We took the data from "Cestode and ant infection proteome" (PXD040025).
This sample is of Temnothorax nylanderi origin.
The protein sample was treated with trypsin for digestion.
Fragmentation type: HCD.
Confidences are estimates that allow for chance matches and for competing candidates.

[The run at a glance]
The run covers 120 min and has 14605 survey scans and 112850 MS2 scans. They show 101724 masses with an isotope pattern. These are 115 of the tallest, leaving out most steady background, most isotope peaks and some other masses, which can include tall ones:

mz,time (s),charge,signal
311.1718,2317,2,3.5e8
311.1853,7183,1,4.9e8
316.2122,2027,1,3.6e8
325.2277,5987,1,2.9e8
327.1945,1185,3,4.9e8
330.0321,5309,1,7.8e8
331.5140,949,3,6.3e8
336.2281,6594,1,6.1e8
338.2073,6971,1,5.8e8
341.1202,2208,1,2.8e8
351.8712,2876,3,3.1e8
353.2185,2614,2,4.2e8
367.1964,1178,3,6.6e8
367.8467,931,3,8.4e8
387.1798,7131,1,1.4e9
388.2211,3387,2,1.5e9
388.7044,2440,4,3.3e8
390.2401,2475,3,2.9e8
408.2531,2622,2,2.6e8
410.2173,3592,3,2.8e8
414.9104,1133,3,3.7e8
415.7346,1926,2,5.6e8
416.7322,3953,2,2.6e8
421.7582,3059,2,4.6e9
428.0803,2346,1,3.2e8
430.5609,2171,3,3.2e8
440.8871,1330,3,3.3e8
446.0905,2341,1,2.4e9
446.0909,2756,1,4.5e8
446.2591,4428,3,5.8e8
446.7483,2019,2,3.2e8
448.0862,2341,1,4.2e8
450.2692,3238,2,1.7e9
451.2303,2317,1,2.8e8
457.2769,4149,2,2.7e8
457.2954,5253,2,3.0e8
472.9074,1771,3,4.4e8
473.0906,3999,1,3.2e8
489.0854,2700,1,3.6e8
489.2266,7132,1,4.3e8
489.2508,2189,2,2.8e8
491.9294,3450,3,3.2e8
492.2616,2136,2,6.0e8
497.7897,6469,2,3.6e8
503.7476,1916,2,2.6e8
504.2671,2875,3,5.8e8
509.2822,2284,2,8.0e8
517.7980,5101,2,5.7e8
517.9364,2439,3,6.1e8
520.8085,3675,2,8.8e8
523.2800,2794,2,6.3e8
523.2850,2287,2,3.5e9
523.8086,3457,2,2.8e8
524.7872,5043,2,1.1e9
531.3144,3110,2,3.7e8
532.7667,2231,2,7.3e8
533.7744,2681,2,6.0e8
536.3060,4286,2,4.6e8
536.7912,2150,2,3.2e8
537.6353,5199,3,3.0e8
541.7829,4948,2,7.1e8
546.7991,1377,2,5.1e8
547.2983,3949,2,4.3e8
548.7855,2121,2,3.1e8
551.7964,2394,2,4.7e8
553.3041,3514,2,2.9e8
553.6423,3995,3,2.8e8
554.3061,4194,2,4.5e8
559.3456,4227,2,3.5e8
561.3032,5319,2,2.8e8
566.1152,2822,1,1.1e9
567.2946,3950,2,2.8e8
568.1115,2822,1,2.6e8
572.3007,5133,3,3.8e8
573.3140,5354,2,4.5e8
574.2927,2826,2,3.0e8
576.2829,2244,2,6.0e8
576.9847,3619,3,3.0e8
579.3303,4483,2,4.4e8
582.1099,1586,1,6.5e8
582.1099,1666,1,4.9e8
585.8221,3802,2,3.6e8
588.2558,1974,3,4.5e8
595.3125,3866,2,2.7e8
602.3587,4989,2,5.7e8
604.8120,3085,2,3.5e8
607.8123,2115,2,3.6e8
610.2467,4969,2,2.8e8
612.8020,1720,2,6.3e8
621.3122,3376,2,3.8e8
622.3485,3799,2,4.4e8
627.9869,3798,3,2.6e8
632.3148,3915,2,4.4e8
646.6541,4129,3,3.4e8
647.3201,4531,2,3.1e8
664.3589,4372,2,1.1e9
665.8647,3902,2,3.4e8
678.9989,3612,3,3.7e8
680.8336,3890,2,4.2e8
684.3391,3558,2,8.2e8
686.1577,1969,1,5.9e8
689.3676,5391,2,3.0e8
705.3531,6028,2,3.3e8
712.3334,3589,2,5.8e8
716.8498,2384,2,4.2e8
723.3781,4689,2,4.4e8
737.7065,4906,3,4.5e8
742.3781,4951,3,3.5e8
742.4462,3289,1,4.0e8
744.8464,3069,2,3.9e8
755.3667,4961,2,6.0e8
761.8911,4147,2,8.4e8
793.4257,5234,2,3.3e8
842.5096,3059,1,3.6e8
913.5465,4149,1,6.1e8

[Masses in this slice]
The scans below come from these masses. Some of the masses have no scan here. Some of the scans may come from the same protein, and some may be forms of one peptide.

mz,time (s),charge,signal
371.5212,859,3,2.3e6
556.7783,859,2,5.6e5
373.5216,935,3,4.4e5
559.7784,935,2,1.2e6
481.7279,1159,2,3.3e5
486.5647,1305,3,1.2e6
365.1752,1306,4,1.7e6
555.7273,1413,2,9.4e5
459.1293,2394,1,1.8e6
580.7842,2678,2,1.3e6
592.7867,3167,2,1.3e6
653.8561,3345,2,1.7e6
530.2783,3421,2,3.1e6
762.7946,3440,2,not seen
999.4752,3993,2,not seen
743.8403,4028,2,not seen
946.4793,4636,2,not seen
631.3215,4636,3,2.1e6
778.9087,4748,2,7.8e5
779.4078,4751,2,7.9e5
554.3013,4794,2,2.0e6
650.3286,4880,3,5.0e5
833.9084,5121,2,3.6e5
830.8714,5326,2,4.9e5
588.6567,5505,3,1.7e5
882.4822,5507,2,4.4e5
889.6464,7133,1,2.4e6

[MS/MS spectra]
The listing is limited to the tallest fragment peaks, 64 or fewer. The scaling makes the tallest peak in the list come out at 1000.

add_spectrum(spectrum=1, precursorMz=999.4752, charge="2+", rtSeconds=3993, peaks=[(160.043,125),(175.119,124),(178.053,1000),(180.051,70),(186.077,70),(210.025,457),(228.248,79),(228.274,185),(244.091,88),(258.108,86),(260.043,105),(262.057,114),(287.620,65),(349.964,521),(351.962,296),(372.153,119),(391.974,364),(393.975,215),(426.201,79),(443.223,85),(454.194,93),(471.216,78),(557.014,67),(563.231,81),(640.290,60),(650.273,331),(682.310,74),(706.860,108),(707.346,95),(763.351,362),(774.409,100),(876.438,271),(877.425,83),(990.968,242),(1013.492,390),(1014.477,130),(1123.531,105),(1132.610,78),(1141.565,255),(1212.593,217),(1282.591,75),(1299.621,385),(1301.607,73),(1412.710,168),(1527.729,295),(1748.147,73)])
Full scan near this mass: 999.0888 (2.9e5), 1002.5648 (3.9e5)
Plausible peptides:
- GAENVDLSAQHLLSC(cam)NNR [0.99]
Protein: Uncharacterized peptidase C1-like protein F26E4.3 isoform X1 (LOC112454040, A0A6J1PNT5, Temnothorax curvispinosus)
Peaks accounted for: {"175.119": "y1", "563.231": "y4", "650.273": "y5", "763.351": "y6", "876.438": "y7", "1013.492": "y8", "1141.565": "y9", "1212.593": "y10", "1299.621": "y11", "1412.710": "y12", "706.860": "y12²⁺", "1527.729": "y13", "258.108": "b3", "372.153": "b4", "471.216": "b5", "1123.531": "y9-H2O", "1282.591": "y11-NH3", "454.194": "b5-NH3", "682.310": "b7-NH3", "443.223": "a5", "990.968": "parent-NH3²⁺", "244.091": "internal-EN"}

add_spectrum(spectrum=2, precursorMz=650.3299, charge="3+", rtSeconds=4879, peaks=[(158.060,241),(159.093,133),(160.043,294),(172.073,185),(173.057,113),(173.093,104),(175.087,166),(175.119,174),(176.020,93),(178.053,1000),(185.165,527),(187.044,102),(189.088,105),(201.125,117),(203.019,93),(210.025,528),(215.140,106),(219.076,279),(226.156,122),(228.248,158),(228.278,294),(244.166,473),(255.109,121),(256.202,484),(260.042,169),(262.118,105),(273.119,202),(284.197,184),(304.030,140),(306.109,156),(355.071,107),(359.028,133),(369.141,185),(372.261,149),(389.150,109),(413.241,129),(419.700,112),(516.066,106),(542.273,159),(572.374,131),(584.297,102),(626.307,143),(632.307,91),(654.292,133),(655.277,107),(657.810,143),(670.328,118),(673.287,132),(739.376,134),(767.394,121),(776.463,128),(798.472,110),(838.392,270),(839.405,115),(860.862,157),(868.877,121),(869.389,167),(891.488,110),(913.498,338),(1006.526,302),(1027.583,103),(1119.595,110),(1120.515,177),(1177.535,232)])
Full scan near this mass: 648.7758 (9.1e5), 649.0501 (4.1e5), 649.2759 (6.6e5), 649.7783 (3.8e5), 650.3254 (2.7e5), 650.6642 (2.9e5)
Plausible peptides:
- (cam)-ILEEQC(cam)LDDGFSLKPK [0.75]
- none of these [0.25]
Protein: Proteasome subunit beta (LOC112466683, A0A6J1RD07, Temnothorax curvispinosus), if the peptide is right
Peaks accounted for: {"244.166": "y2", "372.261": "y3", "572.374": "y5", "776.463": "y7", "891.488": "y8", "1006.526": "y9", "1119.595": "y10", "284.197": "b2", "413.241": "b3", "542.273": "b4", "670.328": "b5", "226.156": "y2-H2O", "256.202": "a2", "389.150": "internal-C(cam)LD"}

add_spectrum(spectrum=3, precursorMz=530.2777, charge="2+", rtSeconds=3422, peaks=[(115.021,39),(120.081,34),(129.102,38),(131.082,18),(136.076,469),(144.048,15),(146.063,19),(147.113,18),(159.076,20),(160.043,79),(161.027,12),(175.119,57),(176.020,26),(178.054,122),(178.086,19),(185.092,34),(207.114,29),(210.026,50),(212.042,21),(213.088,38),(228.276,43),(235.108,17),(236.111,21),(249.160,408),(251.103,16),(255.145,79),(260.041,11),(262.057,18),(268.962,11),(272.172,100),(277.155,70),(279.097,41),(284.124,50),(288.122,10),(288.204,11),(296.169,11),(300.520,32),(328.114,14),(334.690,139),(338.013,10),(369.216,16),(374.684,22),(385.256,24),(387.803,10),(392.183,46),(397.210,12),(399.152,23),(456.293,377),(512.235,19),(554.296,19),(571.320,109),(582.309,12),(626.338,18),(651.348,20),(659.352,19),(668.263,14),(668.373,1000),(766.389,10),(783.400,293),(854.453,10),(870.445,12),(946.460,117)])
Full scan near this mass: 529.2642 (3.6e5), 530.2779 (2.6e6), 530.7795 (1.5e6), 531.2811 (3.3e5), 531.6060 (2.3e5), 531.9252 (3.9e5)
Plausible peptides:
- IYDPDALPR [0.99]
Protein: Uncharacterized peptidase C1-like protein F26E4.3 isoform X1 (LOC112454040, A0A6J1PNT5, Temnothorax curvispinosus)
Peaks accounted for: {"175.119": "y1", "272.172": "y2", "385.256": "y3", "456.293": "y4", "571.320": "y5", "668.373": "y6", "334.690": "y6²⁺", "783.400": "y7", "946.460": "y8", "277.155": "b2", "392.183": "b3", "255.145": "y2-NH3", "554.296": "y5-NH3", "651.348": "y6-NH3", "249.160": "a2", "185.092": "internal-DP-CO", "213.088": "internal-DP", "251.103": "internal-YD-CO", "279.097": "internal-YD", "284.124": "internal-PDA", "328.114": "internal-DPD", "397.210": "internal-PDAL", "399.152": "internal-DPDA", "136.076": "Y immonium"}

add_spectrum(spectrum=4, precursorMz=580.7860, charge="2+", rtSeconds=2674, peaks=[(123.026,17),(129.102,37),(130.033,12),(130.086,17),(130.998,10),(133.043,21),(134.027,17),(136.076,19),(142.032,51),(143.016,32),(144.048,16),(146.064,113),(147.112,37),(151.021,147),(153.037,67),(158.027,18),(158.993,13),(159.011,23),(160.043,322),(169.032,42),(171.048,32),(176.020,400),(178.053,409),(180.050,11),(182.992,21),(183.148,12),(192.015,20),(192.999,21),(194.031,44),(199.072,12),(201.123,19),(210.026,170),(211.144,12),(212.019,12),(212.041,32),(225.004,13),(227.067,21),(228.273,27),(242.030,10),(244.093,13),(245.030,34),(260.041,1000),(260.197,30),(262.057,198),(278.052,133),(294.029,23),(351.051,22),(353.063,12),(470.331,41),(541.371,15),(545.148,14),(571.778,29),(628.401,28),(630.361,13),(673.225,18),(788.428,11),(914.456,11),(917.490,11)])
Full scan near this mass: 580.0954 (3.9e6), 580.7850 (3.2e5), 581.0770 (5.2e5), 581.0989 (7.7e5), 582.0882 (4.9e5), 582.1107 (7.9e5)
Plausible peptides:
- QDEC(cam)SAPILK [0.90]
Protein: Uncharacterized peptidase C1-like protein F26E4.3 isoform X1 (LOC112454040, A0A6J1PNT5, Temnothorax curvispinosus)
Peaks accounted for: {"147.112": "y1", "260.197": "y2", "470.331": "y4", "541.371": "y5", "628.401": "y6", "788.428": "y7", "917.490": "y8", "244.093": "b2", "129.102": "y1-H2O", "130.086": "y1-NH3", "227.067": "b2-NH3", "673.225": "b6-H2O", "571.778": "parent-H2O²⁺", "133.043": "C(cam) immonium"}

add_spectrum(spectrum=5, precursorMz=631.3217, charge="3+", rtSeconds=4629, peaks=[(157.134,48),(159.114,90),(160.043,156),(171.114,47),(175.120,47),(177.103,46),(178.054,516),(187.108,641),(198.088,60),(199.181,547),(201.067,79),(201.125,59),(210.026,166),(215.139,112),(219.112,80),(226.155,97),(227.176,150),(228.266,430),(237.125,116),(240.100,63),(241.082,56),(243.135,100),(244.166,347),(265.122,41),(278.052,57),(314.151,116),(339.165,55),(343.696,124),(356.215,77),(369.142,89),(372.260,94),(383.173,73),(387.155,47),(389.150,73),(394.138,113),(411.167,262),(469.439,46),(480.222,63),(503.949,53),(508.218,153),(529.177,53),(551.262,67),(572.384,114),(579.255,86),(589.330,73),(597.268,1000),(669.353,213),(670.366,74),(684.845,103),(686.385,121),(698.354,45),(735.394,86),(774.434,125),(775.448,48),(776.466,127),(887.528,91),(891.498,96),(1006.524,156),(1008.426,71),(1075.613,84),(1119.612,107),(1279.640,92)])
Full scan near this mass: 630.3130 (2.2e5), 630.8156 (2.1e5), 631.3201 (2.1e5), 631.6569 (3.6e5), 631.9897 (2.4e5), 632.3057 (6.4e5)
Plausible peptides:
- ILEEQC(cam)LDDGFSLKPK [0.99]
Protein: Proteasome subunit beta (LOC112466683, A0A6J1RD07, Temnothorax curvispinosus)
Peaks accounted for: {"244.166": "y2", "372.260": "y3", "572.384": "y5", "776.466": "y7", "891.498": "y8", "1006.524": "y9", "1119.612": "y10", "1279.640": "y11", "227.176": "b2", "356.215": "b3", "226.155": "y2-H2O", "199.181": "a2", "369.142": "internal-EEQ-H2O", "387.155": "internal-EEQ", "389.150": "internal-C(cam)LD"}

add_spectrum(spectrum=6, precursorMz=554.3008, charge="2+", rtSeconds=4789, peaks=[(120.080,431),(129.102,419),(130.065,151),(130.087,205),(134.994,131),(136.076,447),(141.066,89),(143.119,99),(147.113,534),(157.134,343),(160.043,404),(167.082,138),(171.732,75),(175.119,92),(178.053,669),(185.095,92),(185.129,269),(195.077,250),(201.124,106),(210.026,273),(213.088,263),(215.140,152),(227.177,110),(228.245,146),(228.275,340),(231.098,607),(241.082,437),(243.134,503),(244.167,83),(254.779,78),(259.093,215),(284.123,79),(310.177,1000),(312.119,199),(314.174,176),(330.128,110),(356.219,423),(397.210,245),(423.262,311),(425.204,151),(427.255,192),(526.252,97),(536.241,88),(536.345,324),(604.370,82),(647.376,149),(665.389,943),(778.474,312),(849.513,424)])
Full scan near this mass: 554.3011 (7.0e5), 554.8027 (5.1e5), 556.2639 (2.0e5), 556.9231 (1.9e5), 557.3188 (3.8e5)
Plausible peptides:
- EEAIELLYK [0.99]
Protein: Proteasome subunit beta (LOC112466683, A0A6J1RD07, Temnothorax curvispinosus)
Peaks accounted for: {"147.113": "y1", "310.177": "y2", "423.262": "y3", "536.345": "y4", "665.389": "y5", "778.474": "y6", "849.513": "y7", "259.093": "b2", "330.128": "b3", "129.102": "y1-H2O", "130.087": "y1-NH3", "647.376": "y5-H2O", "241.082": "b2-H2O", "312.119": "b3-H2O", "425.204": "b4-H2O", "231.098": "a2", "157.134": "internal-AI-CO", "185.129": "internal-AI", "215.140": "internal-IE-CO", "227.177": "internal-LL", "243.134": "internal-IE", "314.174": "internal-EAI", "356.219": "internal-IEL", "427.255": "internal-AIEL", "136.076": "Y immonium"}

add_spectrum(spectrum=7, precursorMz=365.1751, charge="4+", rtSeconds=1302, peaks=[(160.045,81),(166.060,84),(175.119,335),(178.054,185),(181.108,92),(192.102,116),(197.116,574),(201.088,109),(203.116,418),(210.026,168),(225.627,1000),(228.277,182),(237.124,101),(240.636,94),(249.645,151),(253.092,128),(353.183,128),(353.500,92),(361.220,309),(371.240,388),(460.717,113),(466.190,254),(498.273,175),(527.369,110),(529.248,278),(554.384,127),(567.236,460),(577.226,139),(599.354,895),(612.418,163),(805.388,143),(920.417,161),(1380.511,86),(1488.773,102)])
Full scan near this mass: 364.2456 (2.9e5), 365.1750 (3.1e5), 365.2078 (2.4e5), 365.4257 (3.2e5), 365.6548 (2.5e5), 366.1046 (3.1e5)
Plausible peptides:
- SAELHDSGYHSVR [0.99]
Protein: Uncharacterized peptidase C1-like protein F26E4.3 isoform X1 (LOC112454040, A0A6J1PNT5, Temnothorax curvispinosus)
Peaks accounted for: {"175.119": "y1", "361.220": "y3", "498.273": "y4", "249.645": "y4²⁺", "805.388": "y7", "920.417": "y8", "460.717": "y8²⁺", "529.248": "y9²⁺", "240.636": "y4-H2O²⁺"}

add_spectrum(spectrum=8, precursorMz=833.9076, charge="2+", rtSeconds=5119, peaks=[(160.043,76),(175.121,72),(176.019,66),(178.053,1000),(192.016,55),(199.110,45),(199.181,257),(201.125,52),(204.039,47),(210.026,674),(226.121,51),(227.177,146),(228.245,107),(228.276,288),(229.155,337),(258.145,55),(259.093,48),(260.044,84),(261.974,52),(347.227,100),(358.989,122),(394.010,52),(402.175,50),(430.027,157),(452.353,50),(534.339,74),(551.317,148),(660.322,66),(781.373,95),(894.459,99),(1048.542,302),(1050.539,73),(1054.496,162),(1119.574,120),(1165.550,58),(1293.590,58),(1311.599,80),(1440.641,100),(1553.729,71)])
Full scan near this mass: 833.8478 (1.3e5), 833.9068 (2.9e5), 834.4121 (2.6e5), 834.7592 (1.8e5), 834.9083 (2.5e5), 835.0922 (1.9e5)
Compared with scan 5, the neutral mass is about 225.14 Da lighter. The peaks in common include scan 5's b2. Moved by the same mass: scan 5's y7 to 551.317 (y5 here), y9 to 781.373 (y7 here), y10 to 894.459 (y8 here), y11 to 1054.496 (y9 here).
Plausible peptides:
- ILEEQC(cam)LDDGFSLK [0.99]
Protein: Proteasome subunit beta (LOC112466683, A0A6J1RD07, Temnothorax curvispinosus)
Peaks accounted for: {"347.227": "y3", "551.317": "y5", "781.373": "y7", "894.459": "y8", "1054.496": "y9", "1311.599": "y11", "1440.641": "y12", "1553.729": "y13", "227.177": "b2", "1293.590": "y11-H2O", "199.181": "a2"}

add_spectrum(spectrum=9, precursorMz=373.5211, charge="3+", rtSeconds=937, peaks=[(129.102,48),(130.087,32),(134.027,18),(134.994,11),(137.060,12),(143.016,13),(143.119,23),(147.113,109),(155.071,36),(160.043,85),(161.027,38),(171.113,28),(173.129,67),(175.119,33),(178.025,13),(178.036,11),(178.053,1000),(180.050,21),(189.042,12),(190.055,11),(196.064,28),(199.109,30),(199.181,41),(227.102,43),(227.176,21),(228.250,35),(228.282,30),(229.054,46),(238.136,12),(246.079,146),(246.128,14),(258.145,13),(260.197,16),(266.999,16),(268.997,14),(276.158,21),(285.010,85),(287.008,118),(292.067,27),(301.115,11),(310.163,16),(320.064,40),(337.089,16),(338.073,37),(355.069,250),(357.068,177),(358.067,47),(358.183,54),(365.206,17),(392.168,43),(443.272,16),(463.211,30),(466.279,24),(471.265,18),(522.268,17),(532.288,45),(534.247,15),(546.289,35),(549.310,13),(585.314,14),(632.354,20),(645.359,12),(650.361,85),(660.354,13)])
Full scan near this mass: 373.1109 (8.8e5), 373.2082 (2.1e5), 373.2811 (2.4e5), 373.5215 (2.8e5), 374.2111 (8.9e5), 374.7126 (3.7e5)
Plausible peptides:
- RSNLNAAGC(cam)R [0.90]
Protein: Uncharacterized peptidase C1-like protein F26E4.3 isoform X1 (LOC112454040, A0A6J1PNT5, Temnothorax curvispinosus)
Peaks accounted for: {"175.119": "y1", "392.168": "y3", "463.211": "y4", "534.247": "y5", "358.183": "b3", "471.265": "b4", "585.314": "b5", "443.272": "a4"}

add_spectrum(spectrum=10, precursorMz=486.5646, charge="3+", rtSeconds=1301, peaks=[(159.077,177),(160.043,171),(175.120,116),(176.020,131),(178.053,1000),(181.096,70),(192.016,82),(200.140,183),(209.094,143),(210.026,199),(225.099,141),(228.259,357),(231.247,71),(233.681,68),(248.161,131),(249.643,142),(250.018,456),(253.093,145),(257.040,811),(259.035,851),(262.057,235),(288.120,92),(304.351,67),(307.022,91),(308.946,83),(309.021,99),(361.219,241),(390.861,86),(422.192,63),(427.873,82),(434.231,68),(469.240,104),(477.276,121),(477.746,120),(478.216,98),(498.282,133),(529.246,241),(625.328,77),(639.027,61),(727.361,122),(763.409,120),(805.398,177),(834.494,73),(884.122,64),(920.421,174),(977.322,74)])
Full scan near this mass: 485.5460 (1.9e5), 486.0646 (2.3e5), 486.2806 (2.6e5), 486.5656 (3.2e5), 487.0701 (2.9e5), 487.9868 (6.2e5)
The same neutral mass as scan 7, in a different charge state and at about the same time. Shared peaks include scan 7's y1, y3, y4, y4²⁺, y7, y8 and y9²⁺.
Plausible peptides:
- SAELHDSGYHSVR [0.99]
Protein: Uncharacterized peptidase C1-like protein F26E4.3 isoform X1 (LOC112454040, A0A6J1PNT5, Temnothorax curvispinosus)
Peaks accounted for: {"175.120": "y1", "361.219": "y3", "498.282": "y4", "249.643": "y4²⁺", "805.398": "y7", "920.421": "y8", "529.246": "y9²⁺", "390.861": "y10³⁺", "159.077": "b2", "288.120": "b3"}

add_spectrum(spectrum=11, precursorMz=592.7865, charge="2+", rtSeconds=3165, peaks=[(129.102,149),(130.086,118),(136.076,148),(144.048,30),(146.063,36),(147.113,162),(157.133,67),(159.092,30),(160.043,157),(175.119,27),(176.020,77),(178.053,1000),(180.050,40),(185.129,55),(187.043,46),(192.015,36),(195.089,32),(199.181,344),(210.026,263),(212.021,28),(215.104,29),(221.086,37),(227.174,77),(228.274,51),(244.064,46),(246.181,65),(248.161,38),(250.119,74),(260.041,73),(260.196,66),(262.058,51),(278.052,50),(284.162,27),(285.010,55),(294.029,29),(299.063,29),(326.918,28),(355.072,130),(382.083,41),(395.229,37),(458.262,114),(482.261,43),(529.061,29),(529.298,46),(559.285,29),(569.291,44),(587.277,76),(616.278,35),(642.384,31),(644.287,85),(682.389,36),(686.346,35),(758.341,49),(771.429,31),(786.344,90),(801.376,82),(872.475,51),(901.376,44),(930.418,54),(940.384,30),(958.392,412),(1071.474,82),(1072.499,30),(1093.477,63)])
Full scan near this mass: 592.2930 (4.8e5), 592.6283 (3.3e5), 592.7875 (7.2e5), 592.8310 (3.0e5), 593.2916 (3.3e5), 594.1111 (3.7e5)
Plausible peptides:
- LLGDGC(cam)SSFTK [0.99]
Protein: fumarate hydratase (LOC112459704, A0A6J1QDA5, Temnothorax curvispinosus)
Peaks accounted for: {"147.113": "y1", "248.161": "y2", "395.229": "y3", "482.261": "y4", "569.291": "y5", "786.344": "y7", "901.376": "y8", "958.392": "y9", "1071.474": "y10", "227.174": "b2", "616.278": "b6", "129.102": "y1-H2O", "130.086": "y1-NH3", "940.384": "y9-H2O", "199.181": "a2"}

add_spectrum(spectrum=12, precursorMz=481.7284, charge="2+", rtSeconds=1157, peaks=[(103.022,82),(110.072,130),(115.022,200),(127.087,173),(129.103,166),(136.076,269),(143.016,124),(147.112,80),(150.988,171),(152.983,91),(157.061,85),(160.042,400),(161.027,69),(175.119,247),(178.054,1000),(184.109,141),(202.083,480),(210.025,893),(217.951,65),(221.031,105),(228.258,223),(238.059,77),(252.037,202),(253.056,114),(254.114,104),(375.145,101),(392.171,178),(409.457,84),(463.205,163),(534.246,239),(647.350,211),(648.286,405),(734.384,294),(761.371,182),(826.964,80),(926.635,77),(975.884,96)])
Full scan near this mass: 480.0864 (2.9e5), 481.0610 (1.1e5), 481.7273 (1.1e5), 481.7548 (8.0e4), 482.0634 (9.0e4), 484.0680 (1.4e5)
Against scan 9, the neutral mass is about 156.10 Da lighter. Recurring here: that scan's y1, y3, y4 and y5. Moved by the same mass: scan 9's b3 to 202.083 (b2 here).
Plausible peptides:
- SNLNAAGC(cam)R [0.99]
Protein: Uncharacterized peptidase C1-like protein F26E4.3 isoform X1 (LOC112454040, A0A6J1PNT5, Temnothorax curvispinosus)
Peaks accounted for: {"175.119": "y1", "392.171": "y3", "463.205": "y4", "534.246": "y5", "648.286": "y6", "761.371": "y7", "202.083": "b2", "375.145": "y3-NH3"}

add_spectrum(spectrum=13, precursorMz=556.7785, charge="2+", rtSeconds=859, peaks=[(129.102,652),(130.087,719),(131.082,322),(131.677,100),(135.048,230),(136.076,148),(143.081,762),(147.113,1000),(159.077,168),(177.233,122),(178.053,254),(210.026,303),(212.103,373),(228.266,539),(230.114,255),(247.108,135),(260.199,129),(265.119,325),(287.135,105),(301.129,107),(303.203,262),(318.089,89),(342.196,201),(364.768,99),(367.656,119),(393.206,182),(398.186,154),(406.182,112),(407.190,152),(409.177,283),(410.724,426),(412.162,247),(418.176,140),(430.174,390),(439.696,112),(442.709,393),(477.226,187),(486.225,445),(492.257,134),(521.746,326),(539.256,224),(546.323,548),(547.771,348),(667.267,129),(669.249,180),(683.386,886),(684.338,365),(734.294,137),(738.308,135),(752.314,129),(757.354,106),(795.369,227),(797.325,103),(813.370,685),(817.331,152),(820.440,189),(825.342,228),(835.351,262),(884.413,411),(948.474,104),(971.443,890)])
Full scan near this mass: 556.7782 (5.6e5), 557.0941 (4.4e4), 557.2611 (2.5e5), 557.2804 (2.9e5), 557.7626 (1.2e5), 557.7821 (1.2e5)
Plausible peptides:
- EYHHGQTLK [0.99]
Protein: Uncharacterized peptidase C1-like protein F26E4.3 isoform X1 (LOC112454040, A0A6J1PNT5, Temnothorax curvispinosus)
Peaks accounted for: {"147.113": "y1", "260.199": "y2", "546.323": "y5", "683.386": "y6", "342.196": "y6²⁺", "820.440": "y7", "410.724": "y7²⁺", "492.257": "y8²⁺", "430.174": "b3", "752.314": "b6", "129.102": "y1-H2O", "130.087": "y1-NH3", "412.162": "b3-H2O", "734.294": "b6-H2O", "367.656": "b6-H2O²⁺", "835.351": "b7-H2O", "418.176": "b7-H2O²⁺", "265.119": "a2", "547.771": "parent-H2O²⁺", "287.135": "internal-GQT", "136.076": "Y immonium"}
Further peaks fit a co-eluting peptide: AASAEEHDGVK (2+), giving b2 143.081, b3 230.114, y3 303.203, y7 813.370, y8 884.413, y9 971.443

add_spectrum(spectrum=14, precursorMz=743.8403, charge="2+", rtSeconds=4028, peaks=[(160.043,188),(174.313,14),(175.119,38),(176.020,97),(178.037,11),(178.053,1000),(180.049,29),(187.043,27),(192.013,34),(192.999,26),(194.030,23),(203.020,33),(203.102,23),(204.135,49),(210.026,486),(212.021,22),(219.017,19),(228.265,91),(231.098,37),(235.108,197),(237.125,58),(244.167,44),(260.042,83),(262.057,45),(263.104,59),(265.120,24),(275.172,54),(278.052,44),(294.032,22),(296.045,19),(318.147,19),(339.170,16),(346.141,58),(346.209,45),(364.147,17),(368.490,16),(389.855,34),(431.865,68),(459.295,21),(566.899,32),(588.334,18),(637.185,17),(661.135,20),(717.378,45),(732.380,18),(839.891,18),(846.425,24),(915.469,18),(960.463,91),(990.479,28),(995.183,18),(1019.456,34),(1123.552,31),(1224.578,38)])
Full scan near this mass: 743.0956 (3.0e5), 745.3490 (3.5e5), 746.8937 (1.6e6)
Plausible peptides:
- DFTYNEEELAAGK [0.99]
Protein: V-type proton ATPase subunit C (LOC112454600, A0A6J1PRC4, Temnothorax curvispinosus)
Peaks accounted for: {"204.135": "y2", "275.172": "y3", "346.209": "y4", "459.295": "y5", "588.334": "y6", "717.378": "y7", "846.425": "y8", "960.463": "y9", "1224.578": "y11", "263.104": "b2", "364.147": "b3", "346.141": "b3-H2O", "235.108": "a2"}

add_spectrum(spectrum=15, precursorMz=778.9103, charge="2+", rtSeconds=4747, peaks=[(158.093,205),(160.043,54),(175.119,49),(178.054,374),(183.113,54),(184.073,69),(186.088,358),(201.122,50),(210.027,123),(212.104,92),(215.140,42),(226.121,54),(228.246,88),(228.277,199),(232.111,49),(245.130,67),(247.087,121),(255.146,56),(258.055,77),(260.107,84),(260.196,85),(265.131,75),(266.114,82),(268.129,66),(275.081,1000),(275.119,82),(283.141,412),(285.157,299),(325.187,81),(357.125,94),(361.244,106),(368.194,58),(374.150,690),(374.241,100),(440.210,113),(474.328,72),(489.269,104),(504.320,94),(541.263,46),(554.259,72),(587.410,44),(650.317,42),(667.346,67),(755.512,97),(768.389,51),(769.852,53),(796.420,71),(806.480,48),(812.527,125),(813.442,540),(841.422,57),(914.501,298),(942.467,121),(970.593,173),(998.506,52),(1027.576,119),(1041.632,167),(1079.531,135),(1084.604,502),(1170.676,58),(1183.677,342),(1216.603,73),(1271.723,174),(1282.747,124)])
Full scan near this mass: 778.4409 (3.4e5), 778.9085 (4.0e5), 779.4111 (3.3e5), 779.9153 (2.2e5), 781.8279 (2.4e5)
Plausible peptides:
- NC(cam)VVGITPNIDNIK [0.99]
Protein: fumarate hydratase (LOC112459704, A0A6J1QDA5, Temnothorax curvispinosus)
Peaks accounted for: {"260.196": "y2", "374.241": "y3", "489.269": "y4", "813.442": "y7", "914.501": "y8", "1027.576": "y9", "1084.604": "y10", "1183.677": "y11", "1282.747": "y12", "275.081": "b2", "374.150": "b3", "841.422": "b8", "796.420": "y7-NH3", "258.055": "b2-NH3", "357.125": "b3-NH3", "247.087": "a2", "212.104": "internal-PN", "215.140": "internal-IT", "232.111": "internal-C(cam)V-CO", "260.107": "internal-C(cam)V", "325.187": "internal-PNI", "554.259": "internal-PNIDN", "667.346": "internal-PNIDNI"}
Further peaks fit a co-eluting peptide: NAVTEAGTGPALITIK (2+), giving b2 186.088, b3 285.157, y3 361.244, y4 474.328, y5 587.410, y8 812.527, y10 970.593, y11 1041.632, y12 1170.676, y13 1271.723

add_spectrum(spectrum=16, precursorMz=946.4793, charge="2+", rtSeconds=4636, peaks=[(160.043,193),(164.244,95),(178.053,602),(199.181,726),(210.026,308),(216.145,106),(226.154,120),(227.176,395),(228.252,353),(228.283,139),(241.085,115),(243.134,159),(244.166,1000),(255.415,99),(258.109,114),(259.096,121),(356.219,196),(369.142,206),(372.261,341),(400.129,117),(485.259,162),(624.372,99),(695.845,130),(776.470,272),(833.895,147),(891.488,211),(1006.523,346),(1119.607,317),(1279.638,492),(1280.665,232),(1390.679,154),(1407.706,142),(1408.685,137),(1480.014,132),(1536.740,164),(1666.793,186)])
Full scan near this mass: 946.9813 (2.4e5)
Same neutral mass as scan 5, in a different charge state and at about the same time. The peaks in common include that scan's b3, y2, y3, y7, y8, y9, y10 and y11.
Plausible peptides:
- ILEEQC(cam)LDDGFSLKPK [0.99]
Protein: Proteasome subunit beta (LOC112466683, A0A6J1RD07, Temnothorax curvispinosus)
Peaks accounted for: {"244.166": "y2", "372.261": "y3", "776.470": "y7", "891.488": "y8", "1006.523": "y9", "1119.607": "y10", "1279.638": "y11", "1407.706": "y12", "1536.740": "y13", "227.176": "b2", "356.219": "b3", "485.259": "b4", "226.154": "y2-H2O", "1390.679": "y12-NH3", "695.845": "y12-NH3²⁺", "199.181": "a2", "243.134": "internal-LE", "258.109": "internal-EQ"}

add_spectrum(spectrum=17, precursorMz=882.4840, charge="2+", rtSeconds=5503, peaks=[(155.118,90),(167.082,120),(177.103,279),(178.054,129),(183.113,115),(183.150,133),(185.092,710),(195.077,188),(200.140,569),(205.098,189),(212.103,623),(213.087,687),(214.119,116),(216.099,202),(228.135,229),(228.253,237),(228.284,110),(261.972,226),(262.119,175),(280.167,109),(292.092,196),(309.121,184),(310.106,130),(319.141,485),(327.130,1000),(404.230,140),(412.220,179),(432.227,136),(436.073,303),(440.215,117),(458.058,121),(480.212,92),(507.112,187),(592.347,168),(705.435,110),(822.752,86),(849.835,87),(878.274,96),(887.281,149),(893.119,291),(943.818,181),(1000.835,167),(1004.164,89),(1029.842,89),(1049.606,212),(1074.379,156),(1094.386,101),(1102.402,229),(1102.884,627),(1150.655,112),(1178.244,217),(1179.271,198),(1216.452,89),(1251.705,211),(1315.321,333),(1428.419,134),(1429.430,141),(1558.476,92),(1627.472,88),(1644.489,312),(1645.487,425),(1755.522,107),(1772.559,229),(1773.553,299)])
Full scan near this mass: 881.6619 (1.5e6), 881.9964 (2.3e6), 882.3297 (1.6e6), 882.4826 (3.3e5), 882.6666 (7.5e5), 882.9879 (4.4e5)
Plausible peptides:
- SQSPITTGTSVIGIQFK [0.90]
Protein: Proteasome subunit beta (LOC112466683, A0A6J1RD07, Temnothorax curvispinosus)
Peaks accounted for: {"592.347": "y5", "705.435": "y6", "1049.606": "y10", "1150.655": "y11", "1251.705": "y12", "216.099": "b2", "404.230": "y3-H2O"}

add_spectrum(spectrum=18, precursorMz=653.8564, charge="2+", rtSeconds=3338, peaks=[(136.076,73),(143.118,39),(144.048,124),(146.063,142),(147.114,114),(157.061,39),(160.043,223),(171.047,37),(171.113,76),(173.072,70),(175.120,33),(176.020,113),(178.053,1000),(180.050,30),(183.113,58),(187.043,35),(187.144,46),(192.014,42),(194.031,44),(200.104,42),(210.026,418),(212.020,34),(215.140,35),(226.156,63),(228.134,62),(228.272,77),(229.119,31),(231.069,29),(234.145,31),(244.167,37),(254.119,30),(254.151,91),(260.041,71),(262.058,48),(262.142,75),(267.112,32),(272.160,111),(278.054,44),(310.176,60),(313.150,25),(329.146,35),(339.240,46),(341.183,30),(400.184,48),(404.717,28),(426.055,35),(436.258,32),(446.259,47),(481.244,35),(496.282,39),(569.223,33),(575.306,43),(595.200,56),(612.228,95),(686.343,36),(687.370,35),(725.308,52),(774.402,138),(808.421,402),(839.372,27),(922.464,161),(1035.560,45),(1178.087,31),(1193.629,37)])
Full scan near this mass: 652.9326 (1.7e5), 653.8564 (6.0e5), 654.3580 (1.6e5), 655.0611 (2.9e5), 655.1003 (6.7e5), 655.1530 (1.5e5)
Plausible peptides:
- LGTLNPSQSVYK [0.99]
Protein: Uncharacterized peptidase C1-like protein F26E4.3 isoform X1 (LOC112454040, A0A6J1PNT5, Temnothorax curvispinosus)
Peaks accounted for: {"147.114": "y1", "310.176": "y2", "496.282": "y4", "808.421": "y7", "404.717": "y7²⁺", "922.464": "y8", "1035.560": "y9", "1193.629": "y11", "171.113": "b2", "272.160": "b3", "254.151": "b3-H2O", "143.118": "a2", "244.167": "a3", "313.150": "internal-PSQ", "400.184": "internal-PSQS", "136.076": "Y immonium"}

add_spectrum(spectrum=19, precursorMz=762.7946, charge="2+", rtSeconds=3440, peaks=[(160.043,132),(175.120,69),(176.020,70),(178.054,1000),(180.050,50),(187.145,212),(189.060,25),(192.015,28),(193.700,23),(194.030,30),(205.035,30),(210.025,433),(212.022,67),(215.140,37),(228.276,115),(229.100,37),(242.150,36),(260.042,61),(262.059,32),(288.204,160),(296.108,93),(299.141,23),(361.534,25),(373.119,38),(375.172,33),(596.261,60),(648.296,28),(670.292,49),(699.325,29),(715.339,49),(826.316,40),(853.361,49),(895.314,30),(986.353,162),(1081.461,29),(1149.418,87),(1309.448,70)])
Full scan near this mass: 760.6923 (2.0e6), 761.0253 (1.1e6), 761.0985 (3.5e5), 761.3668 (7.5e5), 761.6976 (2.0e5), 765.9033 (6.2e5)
Plausible peptides:
- TLC(cam)YC(cam)DDFC(cam)NR isolated at M+1 [0.99]
Protein: Uncharacterized peptidase C1-like protein F26E4.3 isoform X1 (LOC112454040, A0A6J1PNT5, Temnothorax curvispinosus)
Peaks accounted for: {"175.120": "y1", "596.261": "y4", "826.316": "y6", "986.353": "y7", "1149.418": "y8", "1309.448": "y9", "215.140": "b2", "375.172": "b3", "187.145": "a2"}

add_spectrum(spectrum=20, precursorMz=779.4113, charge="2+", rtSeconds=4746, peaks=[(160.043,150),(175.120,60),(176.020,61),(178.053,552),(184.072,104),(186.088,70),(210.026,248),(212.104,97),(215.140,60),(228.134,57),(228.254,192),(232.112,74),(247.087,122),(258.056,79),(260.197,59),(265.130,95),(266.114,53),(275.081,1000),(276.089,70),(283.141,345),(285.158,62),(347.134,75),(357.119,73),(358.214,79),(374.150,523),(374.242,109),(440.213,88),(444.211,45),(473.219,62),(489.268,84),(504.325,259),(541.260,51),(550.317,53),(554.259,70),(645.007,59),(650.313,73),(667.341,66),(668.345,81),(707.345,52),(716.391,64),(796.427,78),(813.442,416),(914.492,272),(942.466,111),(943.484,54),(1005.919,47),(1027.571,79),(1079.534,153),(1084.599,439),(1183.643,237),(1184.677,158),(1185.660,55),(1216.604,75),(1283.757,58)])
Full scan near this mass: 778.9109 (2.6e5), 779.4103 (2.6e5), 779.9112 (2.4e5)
Plausible peptides:
- NC(cam)VVGITPNIDNIK isolated at M+1 [0.99]
Protein: fumarate hydratase (LOC112459704, A0A6J1QDA5, Temnothorax curvispinosus)
Peaks accounted for: {"260.197": "y2", "374.242": "y3", "489.268": "y4", "716.391": "y6", "813.442": "y7", "914.492": "y8", "1027.571": "y9", "1084.599": "y10", "275.081": "b2", "374.150": "b3", "473.219": "b4", "796.427": "y7-NH3", "258.056": "b2-NH3", "357.119": "b3-NH3", "247.087": "a2", "212.104": "internal-PN", "215.140": "internal-IT", "228.134": "internal-NI", "440.213": "internal-PNID", "554.259": "internal-PNIDN", "667.341": "internal-PNIDNI", "668.345": "internal-PNIDNI isotope"}

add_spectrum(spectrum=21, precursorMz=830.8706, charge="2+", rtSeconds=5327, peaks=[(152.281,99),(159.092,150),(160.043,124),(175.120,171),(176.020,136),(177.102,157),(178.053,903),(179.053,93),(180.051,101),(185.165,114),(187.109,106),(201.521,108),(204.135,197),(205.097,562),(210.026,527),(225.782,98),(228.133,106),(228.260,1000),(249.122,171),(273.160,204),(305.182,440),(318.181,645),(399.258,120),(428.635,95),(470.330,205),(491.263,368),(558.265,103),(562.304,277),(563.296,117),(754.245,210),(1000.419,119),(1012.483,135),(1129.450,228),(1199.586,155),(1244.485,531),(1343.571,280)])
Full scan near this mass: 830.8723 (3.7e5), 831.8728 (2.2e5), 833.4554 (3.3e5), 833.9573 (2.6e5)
Plausible peptides:
- FGLVDEDC(cam)YAWTGK [0.99]
Protein: Uncharacterized peptidase C1-like protein F26E4.3 isoform X1 (LOC112454040, A0A6J1PNT5, Temnothorax curvispinosus)
Peaks accounted for: {"204.135": "y2", "305.182": "y3", "491.263": "y4", "562.304": "y5", "1000.419": "y8", "1129.450": "y9", "1244.485": "y10", "1343.571": "y11", "205.097": "b2", "318.181": "b3", "187.109": "y2-NH3", "177.102": "a2", "159.092": "W immonium"}

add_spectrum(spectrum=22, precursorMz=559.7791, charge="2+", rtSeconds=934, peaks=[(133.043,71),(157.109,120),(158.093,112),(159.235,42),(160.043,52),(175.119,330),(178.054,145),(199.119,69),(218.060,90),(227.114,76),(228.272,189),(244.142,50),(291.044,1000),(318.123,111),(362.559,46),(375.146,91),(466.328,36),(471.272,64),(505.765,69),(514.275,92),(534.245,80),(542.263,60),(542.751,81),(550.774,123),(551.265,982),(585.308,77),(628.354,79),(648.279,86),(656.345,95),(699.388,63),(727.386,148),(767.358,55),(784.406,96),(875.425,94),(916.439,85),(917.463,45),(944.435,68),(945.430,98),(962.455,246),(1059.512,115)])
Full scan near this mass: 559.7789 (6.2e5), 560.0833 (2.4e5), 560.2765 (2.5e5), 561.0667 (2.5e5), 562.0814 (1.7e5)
The same neutral mass as scan 9, at another charge and at about the same time. Shared peaks include that scan's b4, b5, y1 and y5.
Plausible peptides:
- RSNLNAAGC(cam)R [0.99]
Protein: Uncharacterized peptidase C1-like protein F26E4.3 isoform X1 (LOC112454040, A0A6J1PNT5, Temnothorax curvispinosus)
Peaks accounted for: {"175.119": "y1", "534.245": "y5", "648.279": "y6", "875.425": "y8", "962.455": "y9", "244.142": "b2", "471.272": "b4", "585.308": "b5", "656.345": "b6", "727.386": "b7", "784.406": "b8", "944.435": "b9", "157.109": "y1-H2O", "158.093": "y1-NH3", "318.123": "y2-NH3", "375.146": "y3-NH3", "945.430": "y9-NH3", "227.114": "b2-NH3", "628.354": "a6", "699.388": "a7", "916.439": "a9", "550.774": "parent-H2O²⁺", "551.265": "parent-NH3²⁺", "218.060": "internal-GC(cam)", "133.043": "C(cam) immonium"}

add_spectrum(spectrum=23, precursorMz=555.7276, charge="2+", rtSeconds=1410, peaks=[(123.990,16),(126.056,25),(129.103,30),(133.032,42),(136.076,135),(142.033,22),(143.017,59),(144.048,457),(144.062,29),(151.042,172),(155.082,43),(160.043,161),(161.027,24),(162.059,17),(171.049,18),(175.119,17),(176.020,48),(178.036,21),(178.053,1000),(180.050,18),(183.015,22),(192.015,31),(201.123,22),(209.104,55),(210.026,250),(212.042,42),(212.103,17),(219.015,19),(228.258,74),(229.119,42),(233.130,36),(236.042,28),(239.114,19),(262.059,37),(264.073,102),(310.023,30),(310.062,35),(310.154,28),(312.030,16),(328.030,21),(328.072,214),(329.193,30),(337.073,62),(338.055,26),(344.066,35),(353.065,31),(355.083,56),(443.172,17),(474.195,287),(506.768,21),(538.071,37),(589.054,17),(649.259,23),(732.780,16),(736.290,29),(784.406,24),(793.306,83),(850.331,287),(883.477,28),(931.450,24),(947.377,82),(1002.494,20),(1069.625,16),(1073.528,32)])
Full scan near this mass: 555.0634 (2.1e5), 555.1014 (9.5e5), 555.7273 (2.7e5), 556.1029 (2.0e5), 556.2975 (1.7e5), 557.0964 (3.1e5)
Plausible peptides:
- YPGGSC(cam)C(cam)PGR [0.99]
Protein: Uncharacterized peptidase C1-like protein F26E4.3 isoform X1 (LOC112454040, A0A6J1PNT5, Temnothorax curvispinosus)
Peaks accounted for: {"175.119": "y1", "329.193": "y3", "649.259": "y5", "736.290": "y6", "793.306": "y7", "850.331": "y8", "947.377": "y9", "474.195": "y9²⁺", "233.130": "a2", "212.103": "internal-PGG", "136.076": "Y immonium"}

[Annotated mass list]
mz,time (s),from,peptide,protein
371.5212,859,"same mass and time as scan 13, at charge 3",EYHHGQTLK,Uncharacterized peptidase C1-like protein F26E4.3 isoform X1 (A0A6J1PNT5)
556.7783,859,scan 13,EYHHGQTLK,Uncharacterized peptidase C1-like protein F26E4.3 isoform X1 (A0A6J1PNT5)
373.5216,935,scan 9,RSNLNAAGC(cam)R,Uncharacterized peptidase C1-like protein F26E4.3 isoform X1 (A0A6J1PNT5)
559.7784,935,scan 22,RSNLNAAGC(cam)R,Uncharacterized peptidase C1-like protein F26E4.3 isoform X1 (A0A6J1PNT5)
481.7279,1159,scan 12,SNLNAAGC(cam)R,Uncharacterized peptidase C1-like protein F26E4.3 isoform X1 (A0A6J1PNT5)
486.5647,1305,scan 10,SAELHDSGYHSVR,Uncharacterized peptidase C1-like protein F26E4.3 isoform X1 (A0A6J1PNT5)
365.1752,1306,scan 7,SAELHDSGYHSVR,Uncharacterized peptidase C1-like protein F26E4.3 isoform X1 (A0A6J1PNT5)
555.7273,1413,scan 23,YPGGSC(cam)C(cam)PGR,Uncharacterized peptidase C1-like protein F26E4.3 isoform X1 (A0A6J1PNT5)
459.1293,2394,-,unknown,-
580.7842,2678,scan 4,QDEC(cam)SAPILK,Uncharacterized peptidase C1-like protein F26E4.3 isoform X1 (A0A6J1PNT5)
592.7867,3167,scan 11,LLGDGC(cam)SSFTK,fumarate hydratase (A0A6J1QDA5)
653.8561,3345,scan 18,LGTLNPSQSVYK,Uncharacterized peptidase C1-like protein F26E4.3 isoform X1 (A0A6J1PNT5)
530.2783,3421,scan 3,IYDPDALPR,Uncharacterized peptidase C1-like protein F26E4.3 isoform X1 (A0A6J1PNT5)
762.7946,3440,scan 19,TLC(cam)YC(cam)DDFC(cam)NR isolated at M+1,Uncharacterized peptidase C1-like protein F26E4.3 isoform X1 (A0A6J1PNT5)
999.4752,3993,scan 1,GAENVDLSAQHLLSC(cam)NNR,Uncharacterized peptidase C1-like protein F26E4.3 isoform X1 (A0A6J1PNT5)
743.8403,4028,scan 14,DFTYNEEELAAGK,V-type proton ATPase subunit C (A0A6J1PRC4)
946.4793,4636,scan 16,ILEEQC(cam)LDDGFSLKPK,Proteasome subunit beta (A0A6J1RD07)
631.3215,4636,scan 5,ILEEQC(cam)LDDGFSLKPK,Proteasome subunit beta (A0A6J1RD07)
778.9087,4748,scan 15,NC(cam)VVGITPNIDNIK,fumarate hydratase (A0A6J1QDA5)
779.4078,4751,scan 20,NC(cam)VVGITPNIDNIK isolated at M+1,fumarate hydratase (A0A6J1QDA5)
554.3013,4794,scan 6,EEAIELLYK,Proteasome subunit beta (A0A6J1RD07)
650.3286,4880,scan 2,(cam)-ILEEQC(cam)LDDGFSLKPK (uncertain),"Proteasome subunit beta (A0A6J1RD07), if the peptide is right"
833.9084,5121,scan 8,ILEEQC(cam)LDDGFSLK,Proteasome subunit beta (A0A6J1RD07)
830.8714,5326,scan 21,FGLVDEDC(cam)YAWTGK,Uncharacterized peptidase C1-like protein F26E4.3 isoform X1 (A0A6J1PNT5)
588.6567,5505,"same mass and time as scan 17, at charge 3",SQSPITTGTSVIGIQFK,Proteasome subunit beta (A0A6J1RD07)
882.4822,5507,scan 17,SQSPITTGTSVIGIQFK,Proteasome subunit beta (A0A6J1RD07)
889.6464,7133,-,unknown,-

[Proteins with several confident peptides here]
- Scans 1, 3, 4, 7, 9, 10, 12, 13, 18, 19, 21, 22 and 23: 11 peptides of Uncharacterized peptidase C1-like protein F26E4.3 isoform X1 (LOC112454040, A0A6J1PNT5, Temnothorax curvispinosus). These scans cover residues 54-84, 122-130, 194-205, 212-220, 263-280, 300-313, 322-331 and 389-401 of its 458 residues.
- Scans 5, 6, 8, 16 and 17: 4 peptides of Proteasome subunit beta (LOC112466683, A0A6J1RD07, Temnothorax curvispinosus). These scans cover residues 44-60, 114-129 and 206-214 of its 258 residues. Scan 2 may belong here too.
- Scans 11, 15 and 20: 2 peptides of fumarate hydratase (LOC112459704, A0A6J1QDA5, Temnothorax curvispinosus). These scans cover residues 427-451 of its 514 residues.